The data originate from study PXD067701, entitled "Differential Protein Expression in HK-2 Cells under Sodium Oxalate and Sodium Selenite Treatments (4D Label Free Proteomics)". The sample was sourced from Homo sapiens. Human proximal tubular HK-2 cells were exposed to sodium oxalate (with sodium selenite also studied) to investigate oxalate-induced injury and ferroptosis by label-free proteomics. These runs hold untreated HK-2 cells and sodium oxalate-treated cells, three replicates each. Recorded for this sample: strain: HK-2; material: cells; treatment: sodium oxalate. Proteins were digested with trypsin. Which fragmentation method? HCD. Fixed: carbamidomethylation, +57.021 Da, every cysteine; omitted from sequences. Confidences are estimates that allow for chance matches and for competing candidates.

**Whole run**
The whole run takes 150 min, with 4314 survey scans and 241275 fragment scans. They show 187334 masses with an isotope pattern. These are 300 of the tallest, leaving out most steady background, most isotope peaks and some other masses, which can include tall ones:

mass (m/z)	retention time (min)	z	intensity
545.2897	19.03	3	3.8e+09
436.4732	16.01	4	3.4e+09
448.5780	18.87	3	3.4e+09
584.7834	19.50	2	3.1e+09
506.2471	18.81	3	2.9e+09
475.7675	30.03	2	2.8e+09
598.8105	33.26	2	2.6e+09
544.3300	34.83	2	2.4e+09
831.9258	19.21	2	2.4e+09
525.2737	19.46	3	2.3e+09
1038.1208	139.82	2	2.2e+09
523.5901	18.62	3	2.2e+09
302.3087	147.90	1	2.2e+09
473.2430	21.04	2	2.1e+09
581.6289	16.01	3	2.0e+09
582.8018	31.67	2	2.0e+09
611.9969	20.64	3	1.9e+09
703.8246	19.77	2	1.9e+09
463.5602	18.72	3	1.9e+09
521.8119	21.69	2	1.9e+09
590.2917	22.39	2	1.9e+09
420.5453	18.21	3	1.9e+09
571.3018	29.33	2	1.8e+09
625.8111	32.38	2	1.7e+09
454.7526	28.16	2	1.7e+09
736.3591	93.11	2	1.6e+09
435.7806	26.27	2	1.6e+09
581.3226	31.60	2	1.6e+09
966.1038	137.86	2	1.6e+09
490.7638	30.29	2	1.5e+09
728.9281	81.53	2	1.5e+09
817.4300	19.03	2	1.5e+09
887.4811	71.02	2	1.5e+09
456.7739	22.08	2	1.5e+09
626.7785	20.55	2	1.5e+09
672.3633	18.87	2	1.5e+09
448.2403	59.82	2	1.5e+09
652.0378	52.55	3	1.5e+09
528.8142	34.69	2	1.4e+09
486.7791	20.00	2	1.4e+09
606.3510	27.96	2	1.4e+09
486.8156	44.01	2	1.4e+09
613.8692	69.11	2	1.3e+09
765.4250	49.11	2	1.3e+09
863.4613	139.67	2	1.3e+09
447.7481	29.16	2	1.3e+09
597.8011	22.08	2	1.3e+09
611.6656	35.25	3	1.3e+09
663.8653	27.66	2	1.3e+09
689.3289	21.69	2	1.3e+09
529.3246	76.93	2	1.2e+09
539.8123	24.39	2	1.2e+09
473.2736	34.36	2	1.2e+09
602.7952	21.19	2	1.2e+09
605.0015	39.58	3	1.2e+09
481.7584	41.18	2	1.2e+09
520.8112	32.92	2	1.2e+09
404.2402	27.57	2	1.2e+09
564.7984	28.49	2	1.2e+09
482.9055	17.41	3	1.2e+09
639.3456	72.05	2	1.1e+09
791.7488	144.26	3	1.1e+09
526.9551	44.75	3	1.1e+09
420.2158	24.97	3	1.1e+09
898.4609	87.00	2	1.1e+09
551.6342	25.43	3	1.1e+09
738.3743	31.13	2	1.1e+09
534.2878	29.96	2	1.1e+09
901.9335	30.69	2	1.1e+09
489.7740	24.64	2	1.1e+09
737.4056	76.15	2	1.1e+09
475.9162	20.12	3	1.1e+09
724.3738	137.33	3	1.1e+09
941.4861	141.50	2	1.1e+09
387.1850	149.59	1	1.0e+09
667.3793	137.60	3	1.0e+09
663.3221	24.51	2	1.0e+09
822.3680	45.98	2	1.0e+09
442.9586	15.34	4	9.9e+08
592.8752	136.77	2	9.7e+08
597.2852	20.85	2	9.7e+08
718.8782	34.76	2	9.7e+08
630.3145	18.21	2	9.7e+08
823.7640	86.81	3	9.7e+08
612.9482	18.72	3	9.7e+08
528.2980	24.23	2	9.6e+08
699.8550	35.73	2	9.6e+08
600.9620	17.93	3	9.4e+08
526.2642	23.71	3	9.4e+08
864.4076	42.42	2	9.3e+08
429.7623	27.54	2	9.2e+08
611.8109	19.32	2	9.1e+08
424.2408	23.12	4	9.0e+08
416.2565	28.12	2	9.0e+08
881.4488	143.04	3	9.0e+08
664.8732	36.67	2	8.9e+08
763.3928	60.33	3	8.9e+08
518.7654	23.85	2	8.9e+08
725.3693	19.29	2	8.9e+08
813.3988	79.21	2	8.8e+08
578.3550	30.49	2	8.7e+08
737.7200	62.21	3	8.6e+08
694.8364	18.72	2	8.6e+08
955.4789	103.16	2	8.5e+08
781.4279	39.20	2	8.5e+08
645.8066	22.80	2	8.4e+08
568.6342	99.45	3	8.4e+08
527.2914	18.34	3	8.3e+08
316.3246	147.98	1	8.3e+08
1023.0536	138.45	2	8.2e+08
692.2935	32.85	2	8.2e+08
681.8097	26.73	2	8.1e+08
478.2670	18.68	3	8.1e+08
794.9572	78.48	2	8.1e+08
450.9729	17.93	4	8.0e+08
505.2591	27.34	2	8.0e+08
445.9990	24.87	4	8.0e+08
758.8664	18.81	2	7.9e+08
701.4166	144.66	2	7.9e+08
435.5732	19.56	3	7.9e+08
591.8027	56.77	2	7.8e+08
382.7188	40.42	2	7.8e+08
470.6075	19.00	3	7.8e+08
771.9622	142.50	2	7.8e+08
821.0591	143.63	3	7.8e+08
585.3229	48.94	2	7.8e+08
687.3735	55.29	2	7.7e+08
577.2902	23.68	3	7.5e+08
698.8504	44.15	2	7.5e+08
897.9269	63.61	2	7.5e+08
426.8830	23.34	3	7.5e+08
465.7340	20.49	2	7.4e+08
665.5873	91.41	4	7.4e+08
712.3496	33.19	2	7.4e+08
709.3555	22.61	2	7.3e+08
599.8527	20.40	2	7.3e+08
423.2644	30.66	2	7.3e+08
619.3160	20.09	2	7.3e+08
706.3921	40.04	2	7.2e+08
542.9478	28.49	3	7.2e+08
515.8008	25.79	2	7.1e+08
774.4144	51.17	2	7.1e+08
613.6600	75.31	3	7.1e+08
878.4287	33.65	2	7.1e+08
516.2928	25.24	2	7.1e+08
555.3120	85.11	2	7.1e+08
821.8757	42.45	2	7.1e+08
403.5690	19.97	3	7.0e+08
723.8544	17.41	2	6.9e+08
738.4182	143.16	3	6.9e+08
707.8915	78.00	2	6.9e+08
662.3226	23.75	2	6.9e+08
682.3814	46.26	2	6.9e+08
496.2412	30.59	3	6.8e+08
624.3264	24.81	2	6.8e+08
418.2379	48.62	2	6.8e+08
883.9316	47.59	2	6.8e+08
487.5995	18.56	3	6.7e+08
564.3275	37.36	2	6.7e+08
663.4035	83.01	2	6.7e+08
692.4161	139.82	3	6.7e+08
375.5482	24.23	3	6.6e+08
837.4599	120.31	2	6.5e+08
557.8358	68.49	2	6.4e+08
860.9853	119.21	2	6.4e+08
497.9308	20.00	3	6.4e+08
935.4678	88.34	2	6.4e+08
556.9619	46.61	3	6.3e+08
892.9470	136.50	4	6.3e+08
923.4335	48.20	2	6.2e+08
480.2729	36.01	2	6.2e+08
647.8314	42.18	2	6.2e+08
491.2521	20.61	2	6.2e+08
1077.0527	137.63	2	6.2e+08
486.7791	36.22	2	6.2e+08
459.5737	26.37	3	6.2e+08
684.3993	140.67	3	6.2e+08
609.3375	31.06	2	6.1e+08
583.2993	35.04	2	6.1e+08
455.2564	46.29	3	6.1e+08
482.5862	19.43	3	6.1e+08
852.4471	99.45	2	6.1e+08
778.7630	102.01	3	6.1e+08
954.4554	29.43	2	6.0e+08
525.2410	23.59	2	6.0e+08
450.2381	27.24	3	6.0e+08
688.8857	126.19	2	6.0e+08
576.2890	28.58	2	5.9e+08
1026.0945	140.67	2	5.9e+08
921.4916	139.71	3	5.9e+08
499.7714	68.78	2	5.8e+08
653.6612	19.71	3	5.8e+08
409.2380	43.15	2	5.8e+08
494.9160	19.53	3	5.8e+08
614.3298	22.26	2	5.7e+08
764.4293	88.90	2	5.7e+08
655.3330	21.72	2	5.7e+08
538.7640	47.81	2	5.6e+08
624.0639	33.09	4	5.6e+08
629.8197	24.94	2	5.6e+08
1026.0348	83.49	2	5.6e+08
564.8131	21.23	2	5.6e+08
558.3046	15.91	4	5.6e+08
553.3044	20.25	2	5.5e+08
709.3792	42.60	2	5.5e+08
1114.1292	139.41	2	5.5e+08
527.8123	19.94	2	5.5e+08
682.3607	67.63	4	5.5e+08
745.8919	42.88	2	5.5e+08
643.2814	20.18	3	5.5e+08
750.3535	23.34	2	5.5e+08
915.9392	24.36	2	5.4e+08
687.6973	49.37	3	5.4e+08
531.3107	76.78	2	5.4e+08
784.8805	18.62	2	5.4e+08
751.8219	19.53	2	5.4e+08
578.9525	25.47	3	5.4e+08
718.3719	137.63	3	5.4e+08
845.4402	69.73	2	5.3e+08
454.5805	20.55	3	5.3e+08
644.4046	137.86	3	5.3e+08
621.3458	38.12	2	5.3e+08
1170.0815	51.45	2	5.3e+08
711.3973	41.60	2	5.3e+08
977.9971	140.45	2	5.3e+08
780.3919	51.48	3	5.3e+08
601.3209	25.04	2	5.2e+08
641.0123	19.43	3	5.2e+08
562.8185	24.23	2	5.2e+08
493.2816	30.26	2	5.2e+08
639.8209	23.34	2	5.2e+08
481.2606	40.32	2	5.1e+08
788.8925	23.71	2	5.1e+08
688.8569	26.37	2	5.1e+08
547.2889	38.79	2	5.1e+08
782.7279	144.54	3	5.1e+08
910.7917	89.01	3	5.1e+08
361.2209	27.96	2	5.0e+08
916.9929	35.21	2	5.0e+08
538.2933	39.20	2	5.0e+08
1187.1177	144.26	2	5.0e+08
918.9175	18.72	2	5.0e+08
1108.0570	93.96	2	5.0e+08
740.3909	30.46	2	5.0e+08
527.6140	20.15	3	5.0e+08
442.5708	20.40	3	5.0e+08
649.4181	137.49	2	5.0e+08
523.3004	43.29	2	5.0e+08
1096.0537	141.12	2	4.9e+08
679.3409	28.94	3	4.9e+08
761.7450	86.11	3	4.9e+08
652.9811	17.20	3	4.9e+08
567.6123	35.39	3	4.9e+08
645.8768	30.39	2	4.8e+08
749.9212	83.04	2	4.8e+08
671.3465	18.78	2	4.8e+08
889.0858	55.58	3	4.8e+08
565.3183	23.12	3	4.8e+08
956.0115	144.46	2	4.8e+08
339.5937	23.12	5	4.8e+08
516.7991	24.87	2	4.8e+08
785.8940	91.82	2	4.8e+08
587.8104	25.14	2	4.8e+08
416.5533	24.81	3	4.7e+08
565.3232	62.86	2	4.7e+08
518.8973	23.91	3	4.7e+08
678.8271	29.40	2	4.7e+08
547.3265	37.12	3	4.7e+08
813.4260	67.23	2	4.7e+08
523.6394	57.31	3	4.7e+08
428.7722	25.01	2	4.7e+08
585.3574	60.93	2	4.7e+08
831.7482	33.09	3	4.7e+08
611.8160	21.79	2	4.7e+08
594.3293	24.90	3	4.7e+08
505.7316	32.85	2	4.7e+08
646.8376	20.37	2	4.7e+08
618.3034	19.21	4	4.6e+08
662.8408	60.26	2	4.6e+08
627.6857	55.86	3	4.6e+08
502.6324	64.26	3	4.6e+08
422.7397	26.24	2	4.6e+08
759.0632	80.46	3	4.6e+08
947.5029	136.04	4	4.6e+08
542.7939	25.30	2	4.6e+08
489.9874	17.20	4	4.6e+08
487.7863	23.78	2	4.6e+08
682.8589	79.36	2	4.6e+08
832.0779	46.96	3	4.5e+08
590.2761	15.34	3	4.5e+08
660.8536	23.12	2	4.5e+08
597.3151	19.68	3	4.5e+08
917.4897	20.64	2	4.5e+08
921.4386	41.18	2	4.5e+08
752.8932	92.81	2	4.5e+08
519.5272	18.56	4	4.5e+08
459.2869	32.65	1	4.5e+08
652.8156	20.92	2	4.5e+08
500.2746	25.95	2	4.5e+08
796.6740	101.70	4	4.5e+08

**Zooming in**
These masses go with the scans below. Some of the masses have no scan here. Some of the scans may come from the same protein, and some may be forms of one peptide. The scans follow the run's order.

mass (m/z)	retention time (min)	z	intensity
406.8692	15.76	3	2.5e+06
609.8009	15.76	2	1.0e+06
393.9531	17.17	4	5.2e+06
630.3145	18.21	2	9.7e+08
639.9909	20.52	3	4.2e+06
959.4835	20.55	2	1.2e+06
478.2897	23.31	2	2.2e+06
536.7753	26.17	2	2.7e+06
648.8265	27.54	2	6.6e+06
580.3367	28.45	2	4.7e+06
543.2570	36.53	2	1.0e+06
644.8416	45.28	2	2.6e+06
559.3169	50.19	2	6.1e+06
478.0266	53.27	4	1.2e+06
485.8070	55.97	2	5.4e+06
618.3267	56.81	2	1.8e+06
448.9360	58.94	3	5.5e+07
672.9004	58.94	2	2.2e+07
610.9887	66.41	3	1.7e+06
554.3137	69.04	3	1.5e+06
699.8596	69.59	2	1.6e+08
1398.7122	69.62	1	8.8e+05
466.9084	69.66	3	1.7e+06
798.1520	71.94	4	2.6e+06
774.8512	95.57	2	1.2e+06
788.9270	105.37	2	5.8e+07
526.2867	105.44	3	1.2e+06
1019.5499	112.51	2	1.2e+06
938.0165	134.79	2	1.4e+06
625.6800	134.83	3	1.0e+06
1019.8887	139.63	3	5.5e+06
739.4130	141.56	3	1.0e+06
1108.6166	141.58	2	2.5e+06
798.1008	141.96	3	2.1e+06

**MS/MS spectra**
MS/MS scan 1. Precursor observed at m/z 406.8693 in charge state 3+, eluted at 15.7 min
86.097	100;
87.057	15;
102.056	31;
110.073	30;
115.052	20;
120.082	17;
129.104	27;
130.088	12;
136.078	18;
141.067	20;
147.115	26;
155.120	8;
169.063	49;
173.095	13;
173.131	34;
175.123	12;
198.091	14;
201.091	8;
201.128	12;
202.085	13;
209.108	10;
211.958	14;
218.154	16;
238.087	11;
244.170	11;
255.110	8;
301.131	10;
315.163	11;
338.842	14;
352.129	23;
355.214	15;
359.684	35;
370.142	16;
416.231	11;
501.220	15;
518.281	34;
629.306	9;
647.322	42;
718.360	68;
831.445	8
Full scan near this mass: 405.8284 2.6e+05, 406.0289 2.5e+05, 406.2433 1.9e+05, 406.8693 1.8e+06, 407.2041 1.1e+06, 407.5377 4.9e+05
Annotation: immonium L/I = 86.097 | y6 = 718.360 | b2-H2O = 169.063 | y5 = 647.322 | y6²⁺ = 359.684 | y4 = 518.281 | a1 = 102.056 | immonium H = 110.073 | y1-H2O = 129.104 | y1 = 147.115 | internal-GG = 115.052 | immonium Y = 136.078 | b5-H2O = 370.142 | y2 = 218.154 | y3 = 355.214 | internal-GG-CO = 87.057 | internal-GGS = 202.085 | internal-AE-CO = 173.095 | y2-NH3 = 201.128 | y1-NH3 = 130.088 | y5-H2O²⁺ = 315.163 | y7²⁺ = 416.231 | internal-HA = 209.108 | internal-YH = 301.131 | y5-H2O = 629.306 | y7 = 831.445 | internal-AE = 201.091
Candidate: EGGGSLAEYHAK (high, 99%)
Protein: Apolipoprotein A-I (APOA1, P15497, Bos taurus), a common contaminant

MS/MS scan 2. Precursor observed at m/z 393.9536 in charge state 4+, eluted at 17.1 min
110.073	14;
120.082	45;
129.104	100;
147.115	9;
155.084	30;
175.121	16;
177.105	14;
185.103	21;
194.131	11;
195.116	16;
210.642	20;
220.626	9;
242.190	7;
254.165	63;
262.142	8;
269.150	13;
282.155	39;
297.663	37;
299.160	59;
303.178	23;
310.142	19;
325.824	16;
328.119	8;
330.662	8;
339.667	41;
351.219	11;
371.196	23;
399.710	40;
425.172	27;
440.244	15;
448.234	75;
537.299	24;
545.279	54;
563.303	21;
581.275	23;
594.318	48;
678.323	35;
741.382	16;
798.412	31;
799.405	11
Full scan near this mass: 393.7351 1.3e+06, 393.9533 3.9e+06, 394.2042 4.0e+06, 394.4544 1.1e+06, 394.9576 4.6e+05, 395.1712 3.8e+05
Annotation: y8²⁺ = 448.234 | b2 = 254.165 | y8³⁺ = 299.160 | y5 = 594.318 | immonium F = 120.082 | b6²⁺ = 339.667 | y7²⁺ = 399.710 | b5²⁺ = 282.155 | y5²⁺ = 297.663 | b6 = 678.323 | y7 = 798.412 | internal-PG = 155.084 | internal-PPDD = 425.172 | y4 = 537.299 | y6²⁺ = 371.196 | y2 = 303.178 | b5 = 563.303 | internal-PPD = 310.142 | y1 = 175.121 | y6 = 741.382 | internal-PP = 195.116 | y3 = 440.244 | immonium H = 110.073 | y4²⁺ = 269.150 | b3 = 351.219 | y3²⁺ = 220.626 | b6-H2O²⁺ = 330.662 | internal-PDD = 328.119
Candidate: PRPPDDPGFGPHQR (high, 99%)
Protein: Disintegrin and metalloproteinase domain-containing protein 17 (ADAM17, P78536)

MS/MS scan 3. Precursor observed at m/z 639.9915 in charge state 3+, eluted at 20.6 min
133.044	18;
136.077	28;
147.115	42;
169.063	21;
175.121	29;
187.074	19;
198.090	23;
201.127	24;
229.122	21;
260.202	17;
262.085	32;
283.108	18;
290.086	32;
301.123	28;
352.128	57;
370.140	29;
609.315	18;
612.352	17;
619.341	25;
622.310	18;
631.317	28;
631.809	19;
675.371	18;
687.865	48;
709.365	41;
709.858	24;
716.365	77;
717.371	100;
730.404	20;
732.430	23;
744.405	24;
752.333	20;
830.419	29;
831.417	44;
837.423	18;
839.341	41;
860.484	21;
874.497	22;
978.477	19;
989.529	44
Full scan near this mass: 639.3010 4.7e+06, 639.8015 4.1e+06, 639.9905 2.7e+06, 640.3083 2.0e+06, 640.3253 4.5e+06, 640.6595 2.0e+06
Annotation: no ion series assigned
Candidate: unidentified

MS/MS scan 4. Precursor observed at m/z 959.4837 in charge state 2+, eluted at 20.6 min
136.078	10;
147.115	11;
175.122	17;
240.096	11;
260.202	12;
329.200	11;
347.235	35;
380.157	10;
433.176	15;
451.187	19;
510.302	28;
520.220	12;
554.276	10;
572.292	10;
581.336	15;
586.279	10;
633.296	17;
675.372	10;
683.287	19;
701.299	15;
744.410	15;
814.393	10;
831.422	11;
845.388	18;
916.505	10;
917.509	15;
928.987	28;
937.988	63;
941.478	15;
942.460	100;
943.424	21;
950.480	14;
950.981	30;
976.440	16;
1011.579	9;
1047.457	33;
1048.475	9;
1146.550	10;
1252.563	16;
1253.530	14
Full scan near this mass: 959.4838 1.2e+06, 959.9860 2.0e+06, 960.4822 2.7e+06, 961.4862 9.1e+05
Annotation: precursor-H2O²⁺ M+1 = 950.981 | y13²⁺ = 744.410 | precursor-H2O²⁺ = 950.480 | y2 = 260.202 | y1 = 147.115 | y6 = 675.372 | immonium Y = 136.078
Candidate: [Carbamyl]-EGGGSLAEYHAKASEQLK (very low, 15%) / EGGGSLAEYHAK[Carbamyl]ASEQLK (very low, 15%)
Protein: Apolipoprotein A-I (APOA1, P15497, Bos taurus), a common contaminant, if the peptide is right

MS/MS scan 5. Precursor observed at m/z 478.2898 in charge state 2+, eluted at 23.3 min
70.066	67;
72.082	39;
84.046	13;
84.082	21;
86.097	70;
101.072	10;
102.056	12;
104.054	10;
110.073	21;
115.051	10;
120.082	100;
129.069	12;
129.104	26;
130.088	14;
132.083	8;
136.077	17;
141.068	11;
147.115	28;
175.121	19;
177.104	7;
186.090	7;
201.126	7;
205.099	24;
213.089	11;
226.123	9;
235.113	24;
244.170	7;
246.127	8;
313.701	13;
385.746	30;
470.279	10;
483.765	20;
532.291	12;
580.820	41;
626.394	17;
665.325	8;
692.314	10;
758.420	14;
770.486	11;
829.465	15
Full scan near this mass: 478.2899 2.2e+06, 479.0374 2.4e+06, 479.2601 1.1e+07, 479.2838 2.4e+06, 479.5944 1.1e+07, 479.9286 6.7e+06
Annotation: immonium L/I = 86.097 | immonium P = 70.066 | y7²⁺ = 385.746 | y1 = 147.115 | y1-H2O = 129.104 | immonium K-NH3 = 84.082 | y1-NH3 = 130.088 | immonium Q-NH3 = 84.046 | y7 = 770.486 | b2 = 115.051 | immonium Q = 101.072 | internal-GAP = 226.123 | b3 = 186.090
Candidate: GGAPQALTLK (very low, 35%)
Protein: AP-2 complex subunit alpha-1 (AP2A1, O95782), if the peptide is right

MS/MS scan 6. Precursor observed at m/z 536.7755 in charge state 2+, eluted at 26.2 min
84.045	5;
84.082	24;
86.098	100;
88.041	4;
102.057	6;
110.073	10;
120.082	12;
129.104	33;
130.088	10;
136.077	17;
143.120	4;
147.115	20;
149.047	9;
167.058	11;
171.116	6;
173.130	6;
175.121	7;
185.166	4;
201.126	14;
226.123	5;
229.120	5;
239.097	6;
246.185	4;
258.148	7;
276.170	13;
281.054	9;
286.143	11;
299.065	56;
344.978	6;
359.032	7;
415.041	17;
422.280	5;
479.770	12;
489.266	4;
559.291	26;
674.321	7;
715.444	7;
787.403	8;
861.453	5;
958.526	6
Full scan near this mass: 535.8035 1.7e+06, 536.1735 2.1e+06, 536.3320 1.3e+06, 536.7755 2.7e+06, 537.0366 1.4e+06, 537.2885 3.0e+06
Annotation: immonium L/I = 86.098 | y5 = 559.291 | y2 = 276.170 | b3 = 286.143 | y7 = 787.403 | a3 = 258.148 | y6 = 674.321 | y1 = 175.121 | a1 = 88.041
Candidate: DGIIDPADTR (high, 99%)
Protein: Methylcrotonoyl-CoA carboxylase beta chain, mitochondrial (MCCC2, Q9HCC0)

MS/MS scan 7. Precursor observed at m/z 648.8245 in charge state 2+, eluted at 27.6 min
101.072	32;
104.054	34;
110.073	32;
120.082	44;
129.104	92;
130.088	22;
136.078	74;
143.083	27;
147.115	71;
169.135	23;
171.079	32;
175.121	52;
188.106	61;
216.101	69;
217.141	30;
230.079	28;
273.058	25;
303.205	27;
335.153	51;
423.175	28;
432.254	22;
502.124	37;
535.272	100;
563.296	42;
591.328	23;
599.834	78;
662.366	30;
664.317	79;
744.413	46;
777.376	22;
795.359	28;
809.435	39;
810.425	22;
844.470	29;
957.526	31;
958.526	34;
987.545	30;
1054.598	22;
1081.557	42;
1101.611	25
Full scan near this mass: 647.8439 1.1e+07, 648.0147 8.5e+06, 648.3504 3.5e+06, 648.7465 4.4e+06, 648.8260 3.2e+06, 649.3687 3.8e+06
Annotation: y1-H2O = 129.104 | y1 = 147.115 | b2 = 216.101 | a2 = 188.106 | immonium F = 120.082 | y10 = 1081.557 | y5 = 563.296 | y7 = 809.435 | immonium M = 104.054 | immonium Q = 101.072 | y6 = 662.366 | y3 = 303.205 | y4 = 432.254 | y1-NH3 = 130.088
Candidate: NTGSQFVMEGVK (high, 99%)
Protein: Sec1 family domain-containing protein 1 (SCFD1, Q8WVM8)

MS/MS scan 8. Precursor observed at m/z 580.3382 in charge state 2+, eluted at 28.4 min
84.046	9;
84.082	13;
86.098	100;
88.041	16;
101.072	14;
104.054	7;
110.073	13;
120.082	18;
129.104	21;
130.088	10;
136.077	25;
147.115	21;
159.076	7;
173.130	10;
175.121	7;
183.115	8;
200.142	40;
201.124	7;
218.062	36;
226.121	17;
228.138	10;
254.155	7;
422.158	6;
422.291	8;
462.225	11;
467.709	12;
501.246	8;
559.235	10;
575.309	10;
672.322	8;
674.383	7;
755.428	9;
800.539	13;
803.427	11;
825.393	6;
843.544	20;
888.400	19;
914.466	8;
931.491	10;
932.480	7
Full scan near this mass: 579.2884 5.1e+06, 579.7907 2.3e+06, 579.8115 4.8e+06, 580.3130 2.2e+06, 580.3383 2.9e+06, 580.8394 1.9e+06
Annotation: no ion series assigned
Candidate: no confident match

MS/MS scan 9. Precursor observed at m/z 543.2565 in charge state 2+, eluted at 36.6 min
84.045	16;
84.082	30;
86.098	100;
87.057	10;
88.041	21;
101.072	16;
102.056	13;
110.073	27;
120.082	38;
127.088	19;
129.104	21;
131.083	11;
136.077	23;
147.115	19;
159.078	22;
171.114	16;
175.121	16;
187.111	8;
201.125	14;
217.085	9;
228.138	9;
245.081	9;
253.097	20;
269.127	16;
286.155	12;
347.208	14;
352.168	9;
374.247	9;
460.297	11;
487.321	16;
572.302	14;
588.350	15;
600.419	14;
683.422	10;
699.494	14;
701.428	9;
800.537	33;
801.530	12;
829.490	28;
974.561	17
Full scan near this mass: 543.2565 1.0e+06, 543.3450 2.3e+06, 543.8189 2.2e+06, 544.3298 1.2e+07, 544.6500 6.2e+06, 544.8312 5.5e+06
Annotation: no ion series assigned
Candidate: unassigned

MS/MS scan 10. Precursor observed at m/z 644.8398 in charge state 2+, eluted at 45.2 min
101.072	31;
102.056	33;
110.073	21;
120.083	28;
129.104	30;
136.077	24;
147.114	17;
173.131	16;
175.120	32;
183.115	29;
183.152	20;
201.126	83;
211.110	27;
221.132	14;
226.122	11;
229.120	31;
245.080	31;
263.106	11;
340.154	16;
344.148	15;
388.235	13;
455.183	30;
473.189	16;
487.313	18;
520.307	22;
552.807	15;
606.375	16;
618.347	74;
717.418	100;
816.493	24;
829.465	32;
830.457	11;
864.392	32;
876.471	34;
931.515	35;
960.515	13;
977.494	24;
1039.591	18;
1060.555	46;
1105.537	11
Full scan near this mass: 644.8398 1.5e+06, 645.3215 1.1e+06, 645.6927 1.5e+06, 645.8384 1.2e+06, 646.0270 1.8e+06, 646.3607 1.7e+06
Annotation: y6 = 717.418 | a2 = 201.126 | y5 = 618.347 | y9 = 1060.555 | y8 = 931.515 | a1 = 102.056 | y1 = 175.120 | internal-ED = 245.080 | b2 = 229.120 | b4-H2O = 455.183 | b2-H2O = 211.110 | y7 = 816.493 | b3-H2O = 340.154 | b4 = 473.189 | internal-VED = 344.148 | y3 = 388.235
Candidate: EVEDVVMVNVR (high, 99%)
Protein: Eukaryotic translation initiation factor 2 subunit 1 (EIF2S1, P05198)

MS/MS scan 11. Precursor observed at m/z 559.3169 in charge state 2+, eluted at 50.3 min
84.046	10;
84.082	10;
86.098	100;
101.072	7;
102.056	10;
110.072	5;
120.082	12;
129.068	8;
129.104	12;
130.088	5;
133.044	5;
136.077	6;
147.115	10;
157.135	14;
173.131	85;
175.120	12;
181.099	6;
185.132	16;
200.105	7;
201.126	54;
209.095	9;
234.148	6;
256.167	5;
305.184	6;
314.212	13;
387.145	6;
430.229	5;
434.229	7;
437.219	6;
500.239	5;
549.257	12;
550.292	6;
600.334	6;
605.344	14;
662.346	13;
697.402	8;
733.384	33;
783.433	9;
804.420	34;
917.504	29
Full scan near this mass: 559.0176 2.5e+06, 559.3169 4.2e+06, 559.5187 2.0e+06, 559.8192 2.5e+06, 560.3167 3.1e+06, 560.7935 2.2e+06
Annotation: immonium L/I = 86.098 | a2 = 173.131 | b2 = 201.126 | y8 = 804.420 | y7 = 733.384 | y9 = 917.504 | internal-LA = 185.132 | internal-LA-CO = 157.135 | y6 = 662.346 | b3 = 314.212 | y1-H2O = 129.104 | y5 = 549.257 | immonium K-NH3 = 84.082 | immonium E = 102.056 | y1 = 147.115 | immonium E-H2O = 84.046 | y4 = 434.229 | y3 = 305.184 | y2 = 234.148 | internal-LAA = 256.167 | y1-NH3 = 130.088
Candidate: SILAAIDEASK (high, 99%)
Protein: Apolipoprotein A-I (APOA1, P15497, Bos taurus), a common contaminant

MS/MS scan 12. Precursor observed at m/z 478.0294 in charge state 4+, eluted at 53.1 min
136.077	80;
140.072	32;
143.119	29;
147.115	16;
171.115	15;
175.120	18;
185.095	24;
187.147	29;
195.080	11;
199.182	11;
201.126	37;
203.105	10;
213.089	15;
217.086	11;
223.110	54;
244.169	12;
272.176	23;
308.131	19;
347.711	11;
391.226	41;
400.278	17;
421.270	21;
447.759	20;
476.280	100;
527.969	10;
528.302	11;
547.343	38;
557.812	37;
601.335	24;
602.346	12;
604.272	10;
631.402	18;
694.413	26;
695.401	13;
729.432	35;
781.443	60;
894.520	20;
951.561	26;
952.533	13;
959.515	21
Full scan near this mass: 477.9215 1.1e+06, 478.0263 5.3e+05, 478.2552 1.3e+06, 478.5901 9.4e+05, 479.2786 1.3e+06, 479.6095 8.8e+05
Annotation: y8 = 959.515 | y1 = 175.120 | y5 = 631.402 | y13³⁺ M+1 = 528.302 | y13³⁺ = 527.969
Candidate: VVEHIIMKPACPLFVR (very low, 25%)
Protein: Transmembrane protein 33 (TMEM33, P57088), if the peptide is right

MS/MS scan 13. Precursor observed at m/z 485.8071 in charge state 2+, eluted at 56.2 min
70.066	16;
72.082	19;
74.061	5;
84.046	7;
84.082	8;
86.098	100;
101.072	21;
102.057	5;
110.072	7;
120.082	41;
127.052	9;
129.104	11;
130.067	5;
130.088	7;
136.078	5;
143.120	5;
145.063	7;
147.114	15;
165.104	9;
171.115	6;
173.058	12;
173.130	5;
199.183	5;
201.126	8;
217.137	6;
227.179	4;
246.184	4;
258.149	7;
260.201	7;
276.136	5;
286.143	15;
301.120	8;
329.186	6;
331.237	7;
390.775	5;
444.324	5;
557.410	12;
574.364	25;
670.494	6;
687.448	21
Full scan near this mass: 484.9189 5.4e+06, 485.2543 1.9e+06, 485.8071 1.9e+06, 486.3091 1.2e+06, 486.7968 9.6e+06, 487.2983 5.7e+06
Annotation: immonium L/I = 86.098 | immonium Q = 101.072 | y1 = 147.114 | b2 = 173.058 | y5 = 557.410 | y1-H2O = 129.104 | b3 = 301.120 | immonium K-NH3 = 84.082 | y2 = 260.201 | y3 = 331.237 | immonium Q-NH3 = 84.046 | a2 = 145.063 | y1-NH3 = 130.088 | y6 = 670.494 | y4 = 444.324
Candidate: GDQILLAIK (high, 99%)
Protein: Large ribosomal subunit protein uL14m (MRPL14, Q6P1L8)

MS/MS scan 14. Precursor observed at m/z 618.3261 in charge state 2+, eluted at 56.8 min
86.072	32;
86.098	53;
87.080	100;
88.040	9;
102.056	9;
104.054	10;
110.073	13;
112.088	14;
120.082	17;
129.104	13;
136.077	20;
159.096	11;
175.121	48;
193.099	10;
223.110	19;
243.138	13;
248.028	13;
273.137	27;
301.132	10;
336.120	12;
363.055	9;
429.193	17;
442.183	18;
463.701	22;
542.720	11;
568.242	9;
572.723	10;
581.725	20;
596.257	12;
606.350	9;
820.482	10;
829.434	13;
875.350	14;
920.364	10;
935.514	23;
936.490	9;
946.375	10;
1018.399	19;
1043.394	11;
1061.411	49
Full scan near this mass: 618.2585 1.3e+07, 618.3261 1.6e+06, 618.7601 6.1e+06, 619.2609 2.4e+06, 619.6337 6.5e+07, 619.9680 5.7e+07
Annotation: immonium L/I = 86.098 | a2 = 273.137 | y9 = 935.514 | y1-H2O = 129.104 | y8 = 820.482 | b2 = 301.132 | immonium D = 88.040 | y6 = 606.350
Candidate: NWDTLASTLSK (low, 60%)
Protein: Apolipoprotein A-I (APOA1, P15497, Bos taurus), a common contaminant, if the peptide is right

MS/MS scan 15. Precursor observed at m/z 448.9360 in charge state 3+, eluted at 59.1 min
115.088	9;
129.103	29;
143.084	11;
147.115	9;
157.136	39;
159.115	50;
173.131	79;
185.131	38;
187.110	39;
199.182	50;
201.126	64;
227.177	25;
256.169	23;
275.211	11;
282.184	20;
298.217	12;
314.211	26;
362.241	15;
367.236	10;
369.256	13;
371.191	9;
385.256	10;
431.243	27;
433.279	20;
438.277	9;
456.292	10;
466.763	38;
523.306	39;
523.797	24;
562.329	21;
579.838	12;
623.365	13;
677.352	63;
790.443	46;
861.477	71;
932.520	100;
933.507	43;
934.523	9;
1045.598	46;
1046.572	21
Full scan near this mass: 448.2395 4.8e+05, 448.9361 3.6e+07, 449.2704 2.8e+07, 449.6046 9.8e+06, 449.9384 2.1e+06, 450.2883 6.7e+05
Annotation: y9 = 932.520 | internal-SI-CO = 173.131 | y8 = 861.477 | internal-SI = 201.126 | y6 = 677.352 | a2 = 159.115 | internal-IL-CO = 199.182 | y7 = 790.443 | y10 = 1045.598 | internal-LA-CO = 157.136 | y10²⁺ = 523.306 | b2 = 187.110 | internal-LA = 185.131 | y9²⁺ = 466.763 | y1-H2O = 129.103 | y8²⁺ = 431.243 | internal-SIL = 314.211 | internal-IL = 227.177 | internal-LAA = 256.169 | y5 = 562.329 | y4 = 433.279 | b3-H2O = 282.184 | y3 = 362.241 | y12²⁺ = 623.365 | internal-ILAA = 369.256 | internal-ILA = 298.217 | y11²⁺ = 579.838 | y2 = 275.211 | internal-AA = 143.084 | internal-AA-CO = 115.088 | y1 = 147.115
Candidate: VSILAAIDEASKK (high, 99%)
Protein: Apolipoprotein A-I (APOA1, P15497, Bos taurus), a common contaminant

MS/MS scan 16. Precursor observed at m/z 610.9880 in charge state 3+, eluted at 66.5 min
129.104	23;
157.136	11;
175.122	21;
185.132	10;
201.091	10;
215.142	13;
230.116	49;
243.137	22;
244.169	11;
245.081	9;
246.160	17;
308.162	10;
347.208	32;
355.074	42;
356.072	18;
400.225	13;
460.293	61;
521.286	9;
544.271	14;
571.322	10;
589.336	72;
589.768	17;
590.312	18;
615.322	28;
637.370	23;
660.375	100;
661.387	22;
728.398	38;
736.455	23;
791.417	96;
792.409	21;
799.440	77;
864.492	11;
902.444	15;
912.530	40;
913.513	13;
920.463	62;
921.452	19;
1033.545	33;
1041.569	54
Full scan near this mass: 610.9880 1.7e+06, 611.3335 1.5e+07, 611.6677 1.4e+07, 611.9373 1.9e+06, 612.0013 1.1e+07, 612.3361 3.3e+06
Annotation: no ion series assigned
Candidate: none found

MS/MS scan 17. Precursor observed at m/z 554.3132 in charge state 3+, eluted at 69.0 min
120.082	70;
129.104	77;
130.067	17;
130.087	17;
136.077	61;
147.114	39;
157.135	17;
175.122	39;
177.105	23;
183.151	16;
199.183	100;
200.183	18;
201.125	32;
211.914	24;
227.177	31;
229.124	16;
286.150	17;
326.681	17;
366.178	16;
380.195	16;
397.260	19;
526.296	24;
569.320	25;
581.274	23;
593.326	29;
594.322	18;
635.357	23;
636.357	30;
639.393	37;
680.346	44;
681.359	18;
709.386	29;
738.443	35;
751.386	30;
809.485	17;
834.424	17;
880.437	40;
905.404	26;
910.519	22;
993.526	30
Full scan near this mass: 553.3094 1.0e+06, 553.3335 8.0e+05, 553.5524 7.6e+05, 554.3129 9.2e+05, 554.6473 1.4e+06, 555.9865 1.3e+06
Annotation: y1-H2O = 129.104 | b6 = 680.346 | y1 = 147.114 | y5 = 639.393 | y6 = 738.443 | a2 = 201.125 | b7 = 751.386 | y4 = 526.296 | b5 = 581.274 | y8 = 910.519 | y3 = 397.260 | y1-NH3 = 130.087 | y7 = 809.485 | b8-H2O = 834.424 | b3 = 366.178 | internal-LEH = 380.195 | b2 = 229.124
Candidate: DLHTNVATAVLEHIK (high, 99%)
Protein: Sec1 family domain-containing protein 1 (SCFD1, Q8WVM8)

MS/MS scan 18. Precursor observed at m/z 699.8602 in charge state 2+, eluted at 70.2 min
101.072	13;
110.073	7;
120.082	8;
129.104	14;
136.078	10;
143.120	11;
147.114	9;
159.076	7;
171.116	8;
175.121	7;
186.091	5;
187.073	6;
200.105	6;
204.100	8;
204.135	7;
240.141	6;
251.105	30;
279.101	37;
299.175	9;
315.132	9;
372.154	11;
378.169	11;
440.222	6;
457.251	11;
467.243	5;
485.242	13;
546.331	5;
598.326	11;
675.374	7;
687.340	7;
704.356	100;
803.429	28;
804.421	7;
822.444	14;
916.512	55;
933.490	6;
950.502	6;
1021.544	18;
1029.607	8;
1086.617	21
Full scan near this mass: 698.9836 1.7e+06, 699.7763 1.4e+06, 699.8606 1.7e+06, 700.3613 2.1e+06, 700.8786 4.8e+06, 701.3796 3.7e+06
Annotation: b2 = 279.101 | a2 = 251.105 | y10 = 1021.544 | y8 = 822.444 | y1-H2O = 129.104 | immonium Q = 101.072 | b3 = 378.169 | immonium Y = 136.078 | internal-VAQ = 299.175 | y1 = 147.114 | immonium F = 120.082 | y2 = 204.135 | y7 = 675.374 | y9 = 950.502 | y6 = 546.331 | y9-NH3²⁺ = 467.243
Candidate: DYVAQFEASALGK (high, 99%)
Protein: Apolipoprotein A-I (APOA1, P15497, Bos taurus), a common contaminant

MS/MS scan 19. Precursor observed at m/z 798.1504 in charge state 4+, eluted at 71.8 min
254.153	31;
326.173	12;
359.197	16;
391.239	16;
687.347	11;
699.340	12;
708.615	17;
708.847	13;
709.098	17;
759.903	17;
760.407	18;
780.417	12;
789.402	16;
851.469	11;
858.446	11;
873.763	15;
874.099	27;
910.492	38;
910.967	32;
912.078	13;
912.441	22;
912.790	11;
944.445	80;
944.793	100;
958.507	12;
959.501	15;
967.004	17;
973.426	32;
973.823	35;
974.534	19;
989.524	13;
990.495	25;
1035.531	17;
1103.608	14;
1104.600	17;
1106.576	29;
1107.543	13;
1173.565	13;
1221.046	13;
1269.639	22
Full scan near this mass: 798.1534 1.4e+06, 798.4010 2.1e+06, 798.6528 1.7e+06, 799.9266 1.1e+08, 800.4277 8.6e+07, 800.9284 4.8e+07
Annotation: y26³⁺ = 944.445 | b10-H2O = 973.426 | b3-H2O = 254.153 | y24³⁺ M+1 = 874.099 | y14²⁺ M+1 = 760.407 | y19²⁺ = 1035.531 | y18²⁺ = 967.004 | y14²⁺ = 759.903 | b4 = 359.197 | y3 = 391.239 | y24³⁺ = 873.763 | y18-NH3²⁺ = 958.507
Candidate: ASLSPDASDFEHITAETPSRPLSSTSNPFK (low, 60%)
Protein: Cytospin-B (SPECC1, Q5M775), if the peptide is right

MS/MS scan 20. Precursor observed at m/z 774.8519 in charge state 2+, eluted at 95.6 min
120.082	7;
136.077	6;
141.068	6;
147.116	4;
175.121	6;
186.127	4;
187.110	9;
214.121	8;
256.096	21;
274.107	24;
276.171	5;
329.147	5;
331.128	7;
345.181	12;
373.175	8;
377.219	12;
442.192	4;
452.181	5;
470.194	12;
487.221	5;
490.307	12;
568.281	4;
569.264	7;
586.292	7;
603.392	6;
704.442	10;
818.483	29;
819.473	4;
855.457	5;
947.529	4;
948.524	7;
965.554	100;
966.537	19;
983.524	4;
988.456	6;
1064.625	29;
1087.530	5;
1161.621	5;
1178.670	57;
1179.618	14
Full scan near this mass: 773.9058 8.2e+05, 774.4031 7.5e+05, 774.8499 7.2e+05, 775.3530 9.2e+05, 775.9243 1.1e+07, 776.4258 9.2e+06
Annotation: b3 = 331.128 | immonium F = 120.082 | y8 = 988.456 | immonium Y = 136.077 | y9 = 1087.530 | y1 = 147.116
Candidate: DTNMVDFAMDVYK (low, 50%)
Protein: Eukaryotic translation initiation factor 3 subunit E (EIF3E, P60228), if the peptide is right

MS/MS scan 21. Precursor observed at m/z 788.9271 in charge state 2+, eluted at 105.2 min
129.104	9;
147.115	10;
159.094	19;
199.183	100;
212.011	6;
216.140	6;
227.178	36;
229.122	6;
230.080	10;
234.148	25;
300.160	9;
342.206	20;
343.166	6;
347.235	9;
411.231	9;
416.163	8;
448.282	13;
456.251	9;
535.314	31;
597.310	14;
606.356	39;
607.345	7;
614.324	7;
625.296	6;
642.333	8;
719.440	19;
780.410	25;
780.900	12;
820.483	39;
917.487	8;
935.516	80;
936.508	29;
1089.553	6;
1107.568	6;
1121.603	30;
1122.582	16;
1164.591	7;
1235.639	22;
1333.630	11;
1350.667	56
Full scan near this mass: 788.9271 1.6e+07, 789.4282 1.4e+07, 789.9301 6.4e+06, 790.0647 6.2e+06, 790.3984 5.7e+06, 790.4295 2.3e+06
Annotation: a2 = 199.183 | y9 = 935.516 | y12 = 1350.667 | y8 = 820.483 | y6 = 606.356 | b2 = 227.178 | y5 = 535.314 | y10 = 1121.603 | y2 = 234.148 | precursor-NH3²⁺ = 780.410 | y11 = 1235.639 | b3 = 342.206 | immonium W = 159.094 | y7 = 719.440 | y4 = 448.282 | y1 = 147.115 | internal-DN = 230.080 | b4 = 456.251 | y3 = 347.235 | y1-H2O = 129.104 | b5 = 642.333 | internal-DNW = 416.163 | internal-LD = 229.122 | y2-H2O = 216.140 | internal-LDN = 343.166
Candidate: LLDNWDTLASTLSK (high, 99%)
Protein: Apolipoprotein A-I (APOA1, P15497, Bos taurus), a common contaminant

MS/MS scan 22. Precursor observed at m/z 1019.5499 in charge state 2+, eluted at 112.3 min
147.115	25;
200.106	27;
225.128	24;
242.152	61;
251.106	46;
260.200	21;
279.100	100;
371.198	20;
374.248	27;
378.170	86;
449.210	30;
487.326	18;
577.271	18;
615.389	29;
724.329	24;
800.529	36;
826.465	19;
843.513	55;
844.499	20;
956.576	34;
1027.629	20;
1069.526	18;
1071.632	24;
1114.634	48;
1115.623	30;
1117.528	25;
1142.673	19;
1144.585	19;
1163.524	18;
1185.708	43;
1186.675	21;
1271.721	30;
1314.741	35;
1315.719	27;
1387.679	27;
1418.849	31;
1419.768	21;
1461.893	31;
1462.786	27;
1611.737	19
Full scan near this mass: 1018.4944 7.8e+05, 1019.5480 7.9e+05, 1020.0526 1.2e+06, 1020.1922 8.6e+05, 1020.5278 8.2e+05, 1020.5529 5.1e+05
Against scan 18, this peptide measures about 639.38 Da heavier. Shared peaks include that scan's b2, b3 and y1. Moved by the same mass: that scan's y2 to 843.513 (y7 here), y6 to 1185.708 (y11 here), y7 to 1314.741 (y12 here).
Annotation: b2 = 279.100 | b3 = 378.170 | internal-QL = 242.152 | y7 = 843.513 | a2 = 251.106 | y11 = 1185.708 | y12 = 1314.741 | y8 = 956.576 | b4 = 449.210 | y5 = 615.389 | y3 = 374.248 | internal-AQ = 200.106 | y1 = 147.115 | b6 = 724.329 | y2 = 260.200 | y9 = 1027.629 | y7-NH3 = 826.465 | y4 = 487.326 | b5 = 577.271
Candidate: DYVAQFEASALGK[Carbamyl]QLNLK (fairly high, 90%)
Protein: Apolipoprotein A-I (APOA1, P15497, Bos taurus), a common contaminant

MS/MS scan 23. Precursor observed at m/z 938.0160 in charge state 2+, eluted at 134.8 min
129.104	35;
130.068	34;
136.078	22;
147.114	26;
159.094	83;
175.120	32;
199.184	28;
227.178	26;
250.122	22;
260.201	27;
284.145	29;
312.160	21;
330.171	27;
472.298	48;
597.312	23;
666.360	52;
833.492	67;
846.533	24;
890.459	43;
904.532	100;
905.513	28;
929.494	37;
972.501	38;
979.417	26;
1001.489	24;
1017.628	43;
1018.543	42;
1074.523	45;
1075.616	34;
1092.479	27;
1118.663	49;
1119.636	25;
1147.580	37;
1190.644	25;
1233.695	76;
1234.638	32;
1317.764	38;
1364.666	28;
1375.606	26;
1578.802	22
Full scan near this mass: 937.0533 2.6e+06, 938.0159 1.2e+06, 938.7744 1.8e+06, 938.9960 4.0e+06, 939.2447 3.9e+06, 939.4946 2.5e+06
Annotation: y8 = 904.532 | immonium W = 159.094 | y11 = 1233.695 | y7 = 833.492 | y10 = 1118.663 | precursor-NH3²⁺ = 929.494 | y1 = 175.120 | a2 = 199.184 | internal-DTL = 330.171 | b2 = 227.178 | internal-DTL-H2O = 312.160
Candidate: LLDNWDTLASTLSK[Carbamyl]VR (low, 40%)
Protein: Apolipoprotein A-I (APOA1, P15497, Bos taurus), a common contaminant, if the peptide is right

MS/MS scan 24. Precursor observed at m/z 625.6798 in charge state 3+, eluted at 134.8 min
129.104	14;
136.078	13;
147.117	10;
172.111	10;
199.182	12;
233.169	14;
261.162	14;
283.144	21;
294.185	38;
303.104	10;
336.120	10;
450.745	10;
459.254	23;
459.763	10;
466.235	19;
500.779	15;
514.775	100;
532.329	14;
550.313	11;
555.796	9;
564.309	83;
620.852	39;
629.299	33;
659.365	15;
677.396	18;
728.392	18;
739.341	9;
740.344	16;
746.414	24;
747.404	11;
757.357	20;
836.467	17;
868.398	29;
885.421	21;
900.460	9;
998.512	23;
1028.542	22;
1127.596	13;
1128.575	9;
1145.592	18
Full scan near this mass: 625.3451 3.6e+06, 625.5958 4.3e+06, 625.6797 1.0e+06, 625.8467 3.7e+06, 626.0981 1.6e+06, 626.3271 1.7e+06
Annotation: b6 = 757.357 | y4 = 532.329 | a2 = 199.182 | b6-H2O = 739.341
Candidate: LLDNWDTLASTLSK[Carbamyl]VR (low, 40%)
Protein: Apolipoprotein A-I (APOA1, P15497, Bos taurus), a common contaminant, if the peptide is right

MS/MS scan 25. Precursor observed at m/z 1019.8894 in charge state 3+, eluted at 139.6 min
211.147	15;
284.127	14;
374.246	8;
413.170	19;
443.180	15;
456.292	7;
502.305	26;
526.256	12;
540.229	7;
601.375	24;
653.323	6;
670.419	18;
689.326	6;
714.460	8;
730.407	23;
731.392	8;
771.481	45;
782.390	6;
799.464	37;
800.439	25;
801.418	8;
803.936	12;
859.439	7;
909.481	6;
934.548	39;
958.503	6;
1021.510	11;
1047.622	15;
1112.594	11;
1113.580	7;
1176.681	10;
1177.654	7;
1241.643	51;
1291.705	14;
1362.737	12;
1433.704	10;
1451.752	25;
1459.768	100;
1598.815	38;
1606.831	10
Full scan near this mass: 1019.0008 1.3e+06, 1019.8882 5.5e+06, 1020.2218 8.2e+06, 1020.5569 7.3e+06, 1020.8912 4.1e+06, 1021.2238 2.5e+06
Annotation: b11 = 1241.643 | y8 = 771.481 | y9 = 934.548 | b7 = 799.464 | y5 = 502.305 | y6 = 601.375 | y14²⁺ = 730.407 | internal-PADE = 413.170 | b6 = 670.419 | internal-EPSE = 443.180 | y10 = 1047.622 | internal-PL = 211.147 | y12 = 1291.705 | internal-PAD = 284.127 | y13 = 1362.737 | internal-PADEL = 526.256 | y15²⁺ = 803.936 | b10 = 1112.594 | y11 = 1176.681 | y7 = 714.460 | y3 = 374.246 | b4 = 456.292 | internal-PSEEPL = 653.323 | internal-PADELY = 689.326
Candidate: KLDVTIEPSEEPLFPADELYGIVGANLK (high, 99%)
Protein: Methylcrotonoyl-CoA carboxylase beta chain, mitochondrial (MCCC2, Q9HCC0)

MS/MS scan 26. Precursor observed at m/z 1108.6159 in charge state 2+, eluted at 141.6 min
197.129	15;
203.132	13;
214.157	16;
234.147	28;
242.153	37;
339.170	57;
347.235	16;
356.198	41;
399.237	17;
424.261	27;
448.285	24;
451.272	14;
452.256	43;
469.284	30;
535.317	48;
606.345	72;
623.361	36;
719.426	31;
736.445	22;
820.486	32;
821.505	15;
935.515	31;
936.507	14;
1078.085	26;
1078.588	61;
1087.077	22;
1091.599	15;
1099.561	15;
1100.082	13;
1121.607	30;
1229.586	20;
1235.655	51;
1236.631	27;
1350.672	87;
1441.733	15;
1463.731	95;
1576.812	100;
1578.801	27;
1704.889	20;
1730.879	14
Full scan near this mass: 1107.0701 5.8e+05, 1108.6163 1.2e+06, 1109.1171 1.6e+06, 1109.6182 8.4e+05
Compared with scan 21, this peptide measures about 639.38 Da heavier. Recurring here: scan 21's y5, y6, y7, y8, y9, y10, y11 and y12.
Annotation: y14 = 1576.812 | y13 = 1463.731 | y12 = 1350.672 | y6 = 606.345 | b9-NH3 = 1078.588 | b3-NH3 = 339.170 | y11 = 1235.655 | y5 = 535.317 | b4-NH3 = 452.256 | b3 = 356.198 | b2 = 242.153 | b5-NH3 = 623.361 | y8 = 820.486 | y7 = 719.426 | y9 = 935.515 | b4 = 469.284 | y10 = 1121.607 | y2 = 234.147 | y4 = 448.285 | b6-NH3 = 736.445 | internal-NLK[Carbamyl] = 399.237 | a2 = 214.157 | y3 = 347.235 | y15-NH3 = 1730.879 | b4-H2O = 451.272 | precursor-NH3²⁺ = 1100.082
Candidate: QLNLK[Carbamyl]LLDNWDTLASTLSK (fairly high, 90%)
Protein: Apolipoprotein A-I (APOA1, P15497, Bos taurus), a common contaminant

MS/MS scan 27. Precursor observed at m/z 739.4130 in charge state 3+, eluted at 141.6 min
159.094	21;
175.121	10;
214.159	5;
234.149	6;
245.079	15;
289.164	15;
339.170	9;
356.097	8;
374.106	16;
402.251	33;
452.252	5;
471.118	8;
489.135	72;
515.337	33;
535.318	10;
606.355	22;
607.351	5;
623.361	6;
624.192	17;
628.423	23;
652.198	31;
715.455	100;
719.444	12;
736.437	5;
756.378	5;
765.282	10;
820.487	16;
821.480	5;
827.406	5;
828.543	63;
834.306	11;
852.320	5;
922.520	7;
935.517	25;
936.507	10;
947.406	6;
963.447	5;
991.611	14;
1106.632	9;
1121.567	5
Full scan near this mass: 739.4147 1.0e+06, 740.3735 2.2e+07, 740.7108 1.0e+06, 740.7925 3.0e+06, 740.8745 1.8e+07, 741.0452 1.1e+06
Annotation: y9 = 935.517 | y6 = 606.355 | immonium W = 159.094 | y8 = 820.487 | y7 = 719.444 | y5 = 535.318 | b3-NH3 = 339.170 | y16-NH3²⁺ = 922.520 | y2 = 234.149 | b5-NH3 = 623.361 | b4-NH3 = 452.252 | a2 = 214.159 | b6-NH3 = 736.437
Candidate: QLNLK[Carbamyl]LLDNWDTLASTLSK (low, 40%)
Protein: Apolipoprotein A-I (APOA1, P15497, Bos taurus), a common contaminant, if the peptide is right

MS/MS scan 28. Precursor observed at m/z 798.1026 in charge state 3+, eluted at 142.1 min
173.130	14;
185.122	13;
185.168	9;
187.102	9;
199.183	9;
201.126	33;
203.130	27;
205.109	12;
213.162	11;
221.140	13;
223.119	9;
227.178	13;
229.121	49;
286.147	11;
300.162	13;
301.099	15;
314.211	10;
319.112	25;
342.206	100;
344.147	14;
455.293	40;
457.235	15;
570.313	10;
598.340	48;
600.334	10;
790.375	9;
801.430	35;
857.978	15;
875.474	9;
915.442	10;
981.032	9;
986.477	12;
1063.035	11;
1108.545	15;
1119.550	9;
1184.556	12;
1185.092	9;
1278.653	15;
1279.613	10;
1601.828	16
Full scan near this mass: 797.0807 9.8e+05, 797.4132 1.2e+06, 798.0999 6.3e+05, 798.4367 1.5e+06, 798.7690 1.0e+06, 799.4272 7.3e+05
Annotation: y14²⁺ = 801.430 | b3 = 319.112 | y14 = 1601.828 | b3-H2O = 301.099 | y9 = 1108.545 | y11 = 1278.653 | y15²⁺ = 857.978 | y2-NH3 = 286.147 | y17²⁺ = 981.032
Candidate: CSALFVLPLLGLHEAASFYQR (low, 60%)
Protein: Transmembrane protein 33 (TMEM33, P57088), if the peptide is right

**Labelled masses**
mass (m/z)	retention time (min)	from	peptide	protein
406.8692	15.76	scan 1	EGGGSLAEYHAK	APOA1 of Bos taurus, a contaminant
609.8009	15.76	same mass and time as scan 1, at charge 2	EGGGSLAEYHAK	APOA1 of Bos taurus, a contaminant
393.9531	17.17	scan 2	PRPPDDPGFGPHQR	ADAM17
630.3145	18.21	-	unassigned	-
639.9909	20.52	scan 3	unassigned	-
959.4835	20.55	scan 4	[Carbamyl]-EGGGSLAEYHAKASEQLK (only a guess)	APOA1 of Bos taurus, a contaminant, if the peptide is right
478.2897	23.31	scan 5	GGAPQALTLK (only a guess)	AP2A1, if the peptide is right
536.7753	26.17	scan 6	DGIIDPADTR	MCCC2
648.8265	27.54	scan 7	NTGSQFVMEGVK	SCFD1
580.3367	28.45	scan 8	unassigned	-
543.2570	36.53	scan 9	unassigned	-
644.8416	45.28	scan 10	EVEDVVMVNVR	EIF2S1
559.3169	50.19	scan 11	SILAAIDEASK	APOA1 of Bos taurus, a contaminant
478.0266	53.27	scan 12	VVEHIIMKPACPLFVR (only a guess)	TMEM33, if the peptide is right
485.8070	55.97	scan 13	GDQILLAIK	MRPL14
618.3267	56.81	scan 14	NWDTLASTLSK (uncertain)	APOA1 of Bos taurus, a contaminant, if the peptide is right
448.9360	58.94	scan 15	VSILAAIDEASKK	APOA1 of Bos taurus, a contaminant
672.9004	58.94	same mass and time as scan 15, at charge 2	VSILAAIDEASKK	APOA1 of Bos taurus, a contaminant
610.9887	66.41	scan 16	unassigned	-
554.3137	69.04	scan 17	DLHTNVATAVLEHIK	SCFD1
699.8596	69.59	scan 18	DYVAQFEASALGK	APOA1 of Bos taurus, a contaminant
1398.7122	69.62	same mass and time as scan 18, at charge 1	DYVAQFEASALGK	APOA1 of Bos taurus, a contaminant
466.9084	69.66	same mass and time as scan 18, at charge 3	DYVAQFEASALGK	APOA1 of Bos taurus, a contaminant
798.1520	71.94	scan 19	ASLSPDASDFEHITAETPSRPLSSTSNPFK (uncertain)	SPECC1, if the peptide is right
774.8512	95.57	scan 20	DTNMVDFAMDVYK (uncertain)	EIF3E, if the peptide is right
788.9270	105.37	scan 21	LLDNWDTLASTLSK	APOA1 of Bos taurus, a contaminant
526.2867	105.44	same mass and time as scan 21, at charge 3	LLDNWDTLASTLSK	APOA1 of Bos taurus, a contaminant
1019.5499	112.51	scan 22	DYVAQFEASALGK[Carbamyl]QLNLK	APOA1 of Bos taurus, a contaminant
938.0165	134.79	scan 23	LLDNWDTLASTLSK[Carbamyl]VR (only a guess)	APOA1 of Bos taurus, a contaminant, if the peptide is right
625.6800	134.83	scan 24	LLDNWDTLASTLSK[Carbamyl]VR (only a guess)	APOA1 of Bos taurus, a contaminant, if the peptide is right
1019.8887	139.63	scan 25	KLDVTIEPSEEPLFPADELYGIVGANLK	MCCC2
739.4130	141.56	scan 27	QLNLK[Carbamyl]LLDNWDTLASTLSK (only a guess)	APOA1 of Bos taurus, a contaminant, if the peptide is right
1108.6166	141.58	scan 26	QLNLK[Carbamyl]LLDNWDTLASTLSK	APOA1 of Bos taurus, a contaminant
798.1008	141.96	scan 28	CSALFVLPLLGLHEAASFYQR (uncertain)	TMEM33, if the peptide is right

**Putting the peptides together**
- Scans 1, 11, 15, 18, 21, 22 and 26: 7 peptides of Apolipoprotein A-I (APOA1, P15497, Bos taurus), a common contaminant. These scans cover residues 51-82, 206-217 and 249-261 of its 265 residues. Scans 4, 14, 23, 24 and 27 may belong here too.
- Scans 6 and 25: 2 peptides of Methylcrotonoyl-CoA carboxylase beta chain, mitochondrial (MCCC2, Q9HCC0). These scans cover residues 299-326 and 529-538 of its 563 residues.
- Scans 7 and 17: 2 peptides of Sec1 family domain-containing protein 1 (SCFD1, Q8WVM8). These scans cover residues 400-414 and 525-536 of its 642 residues.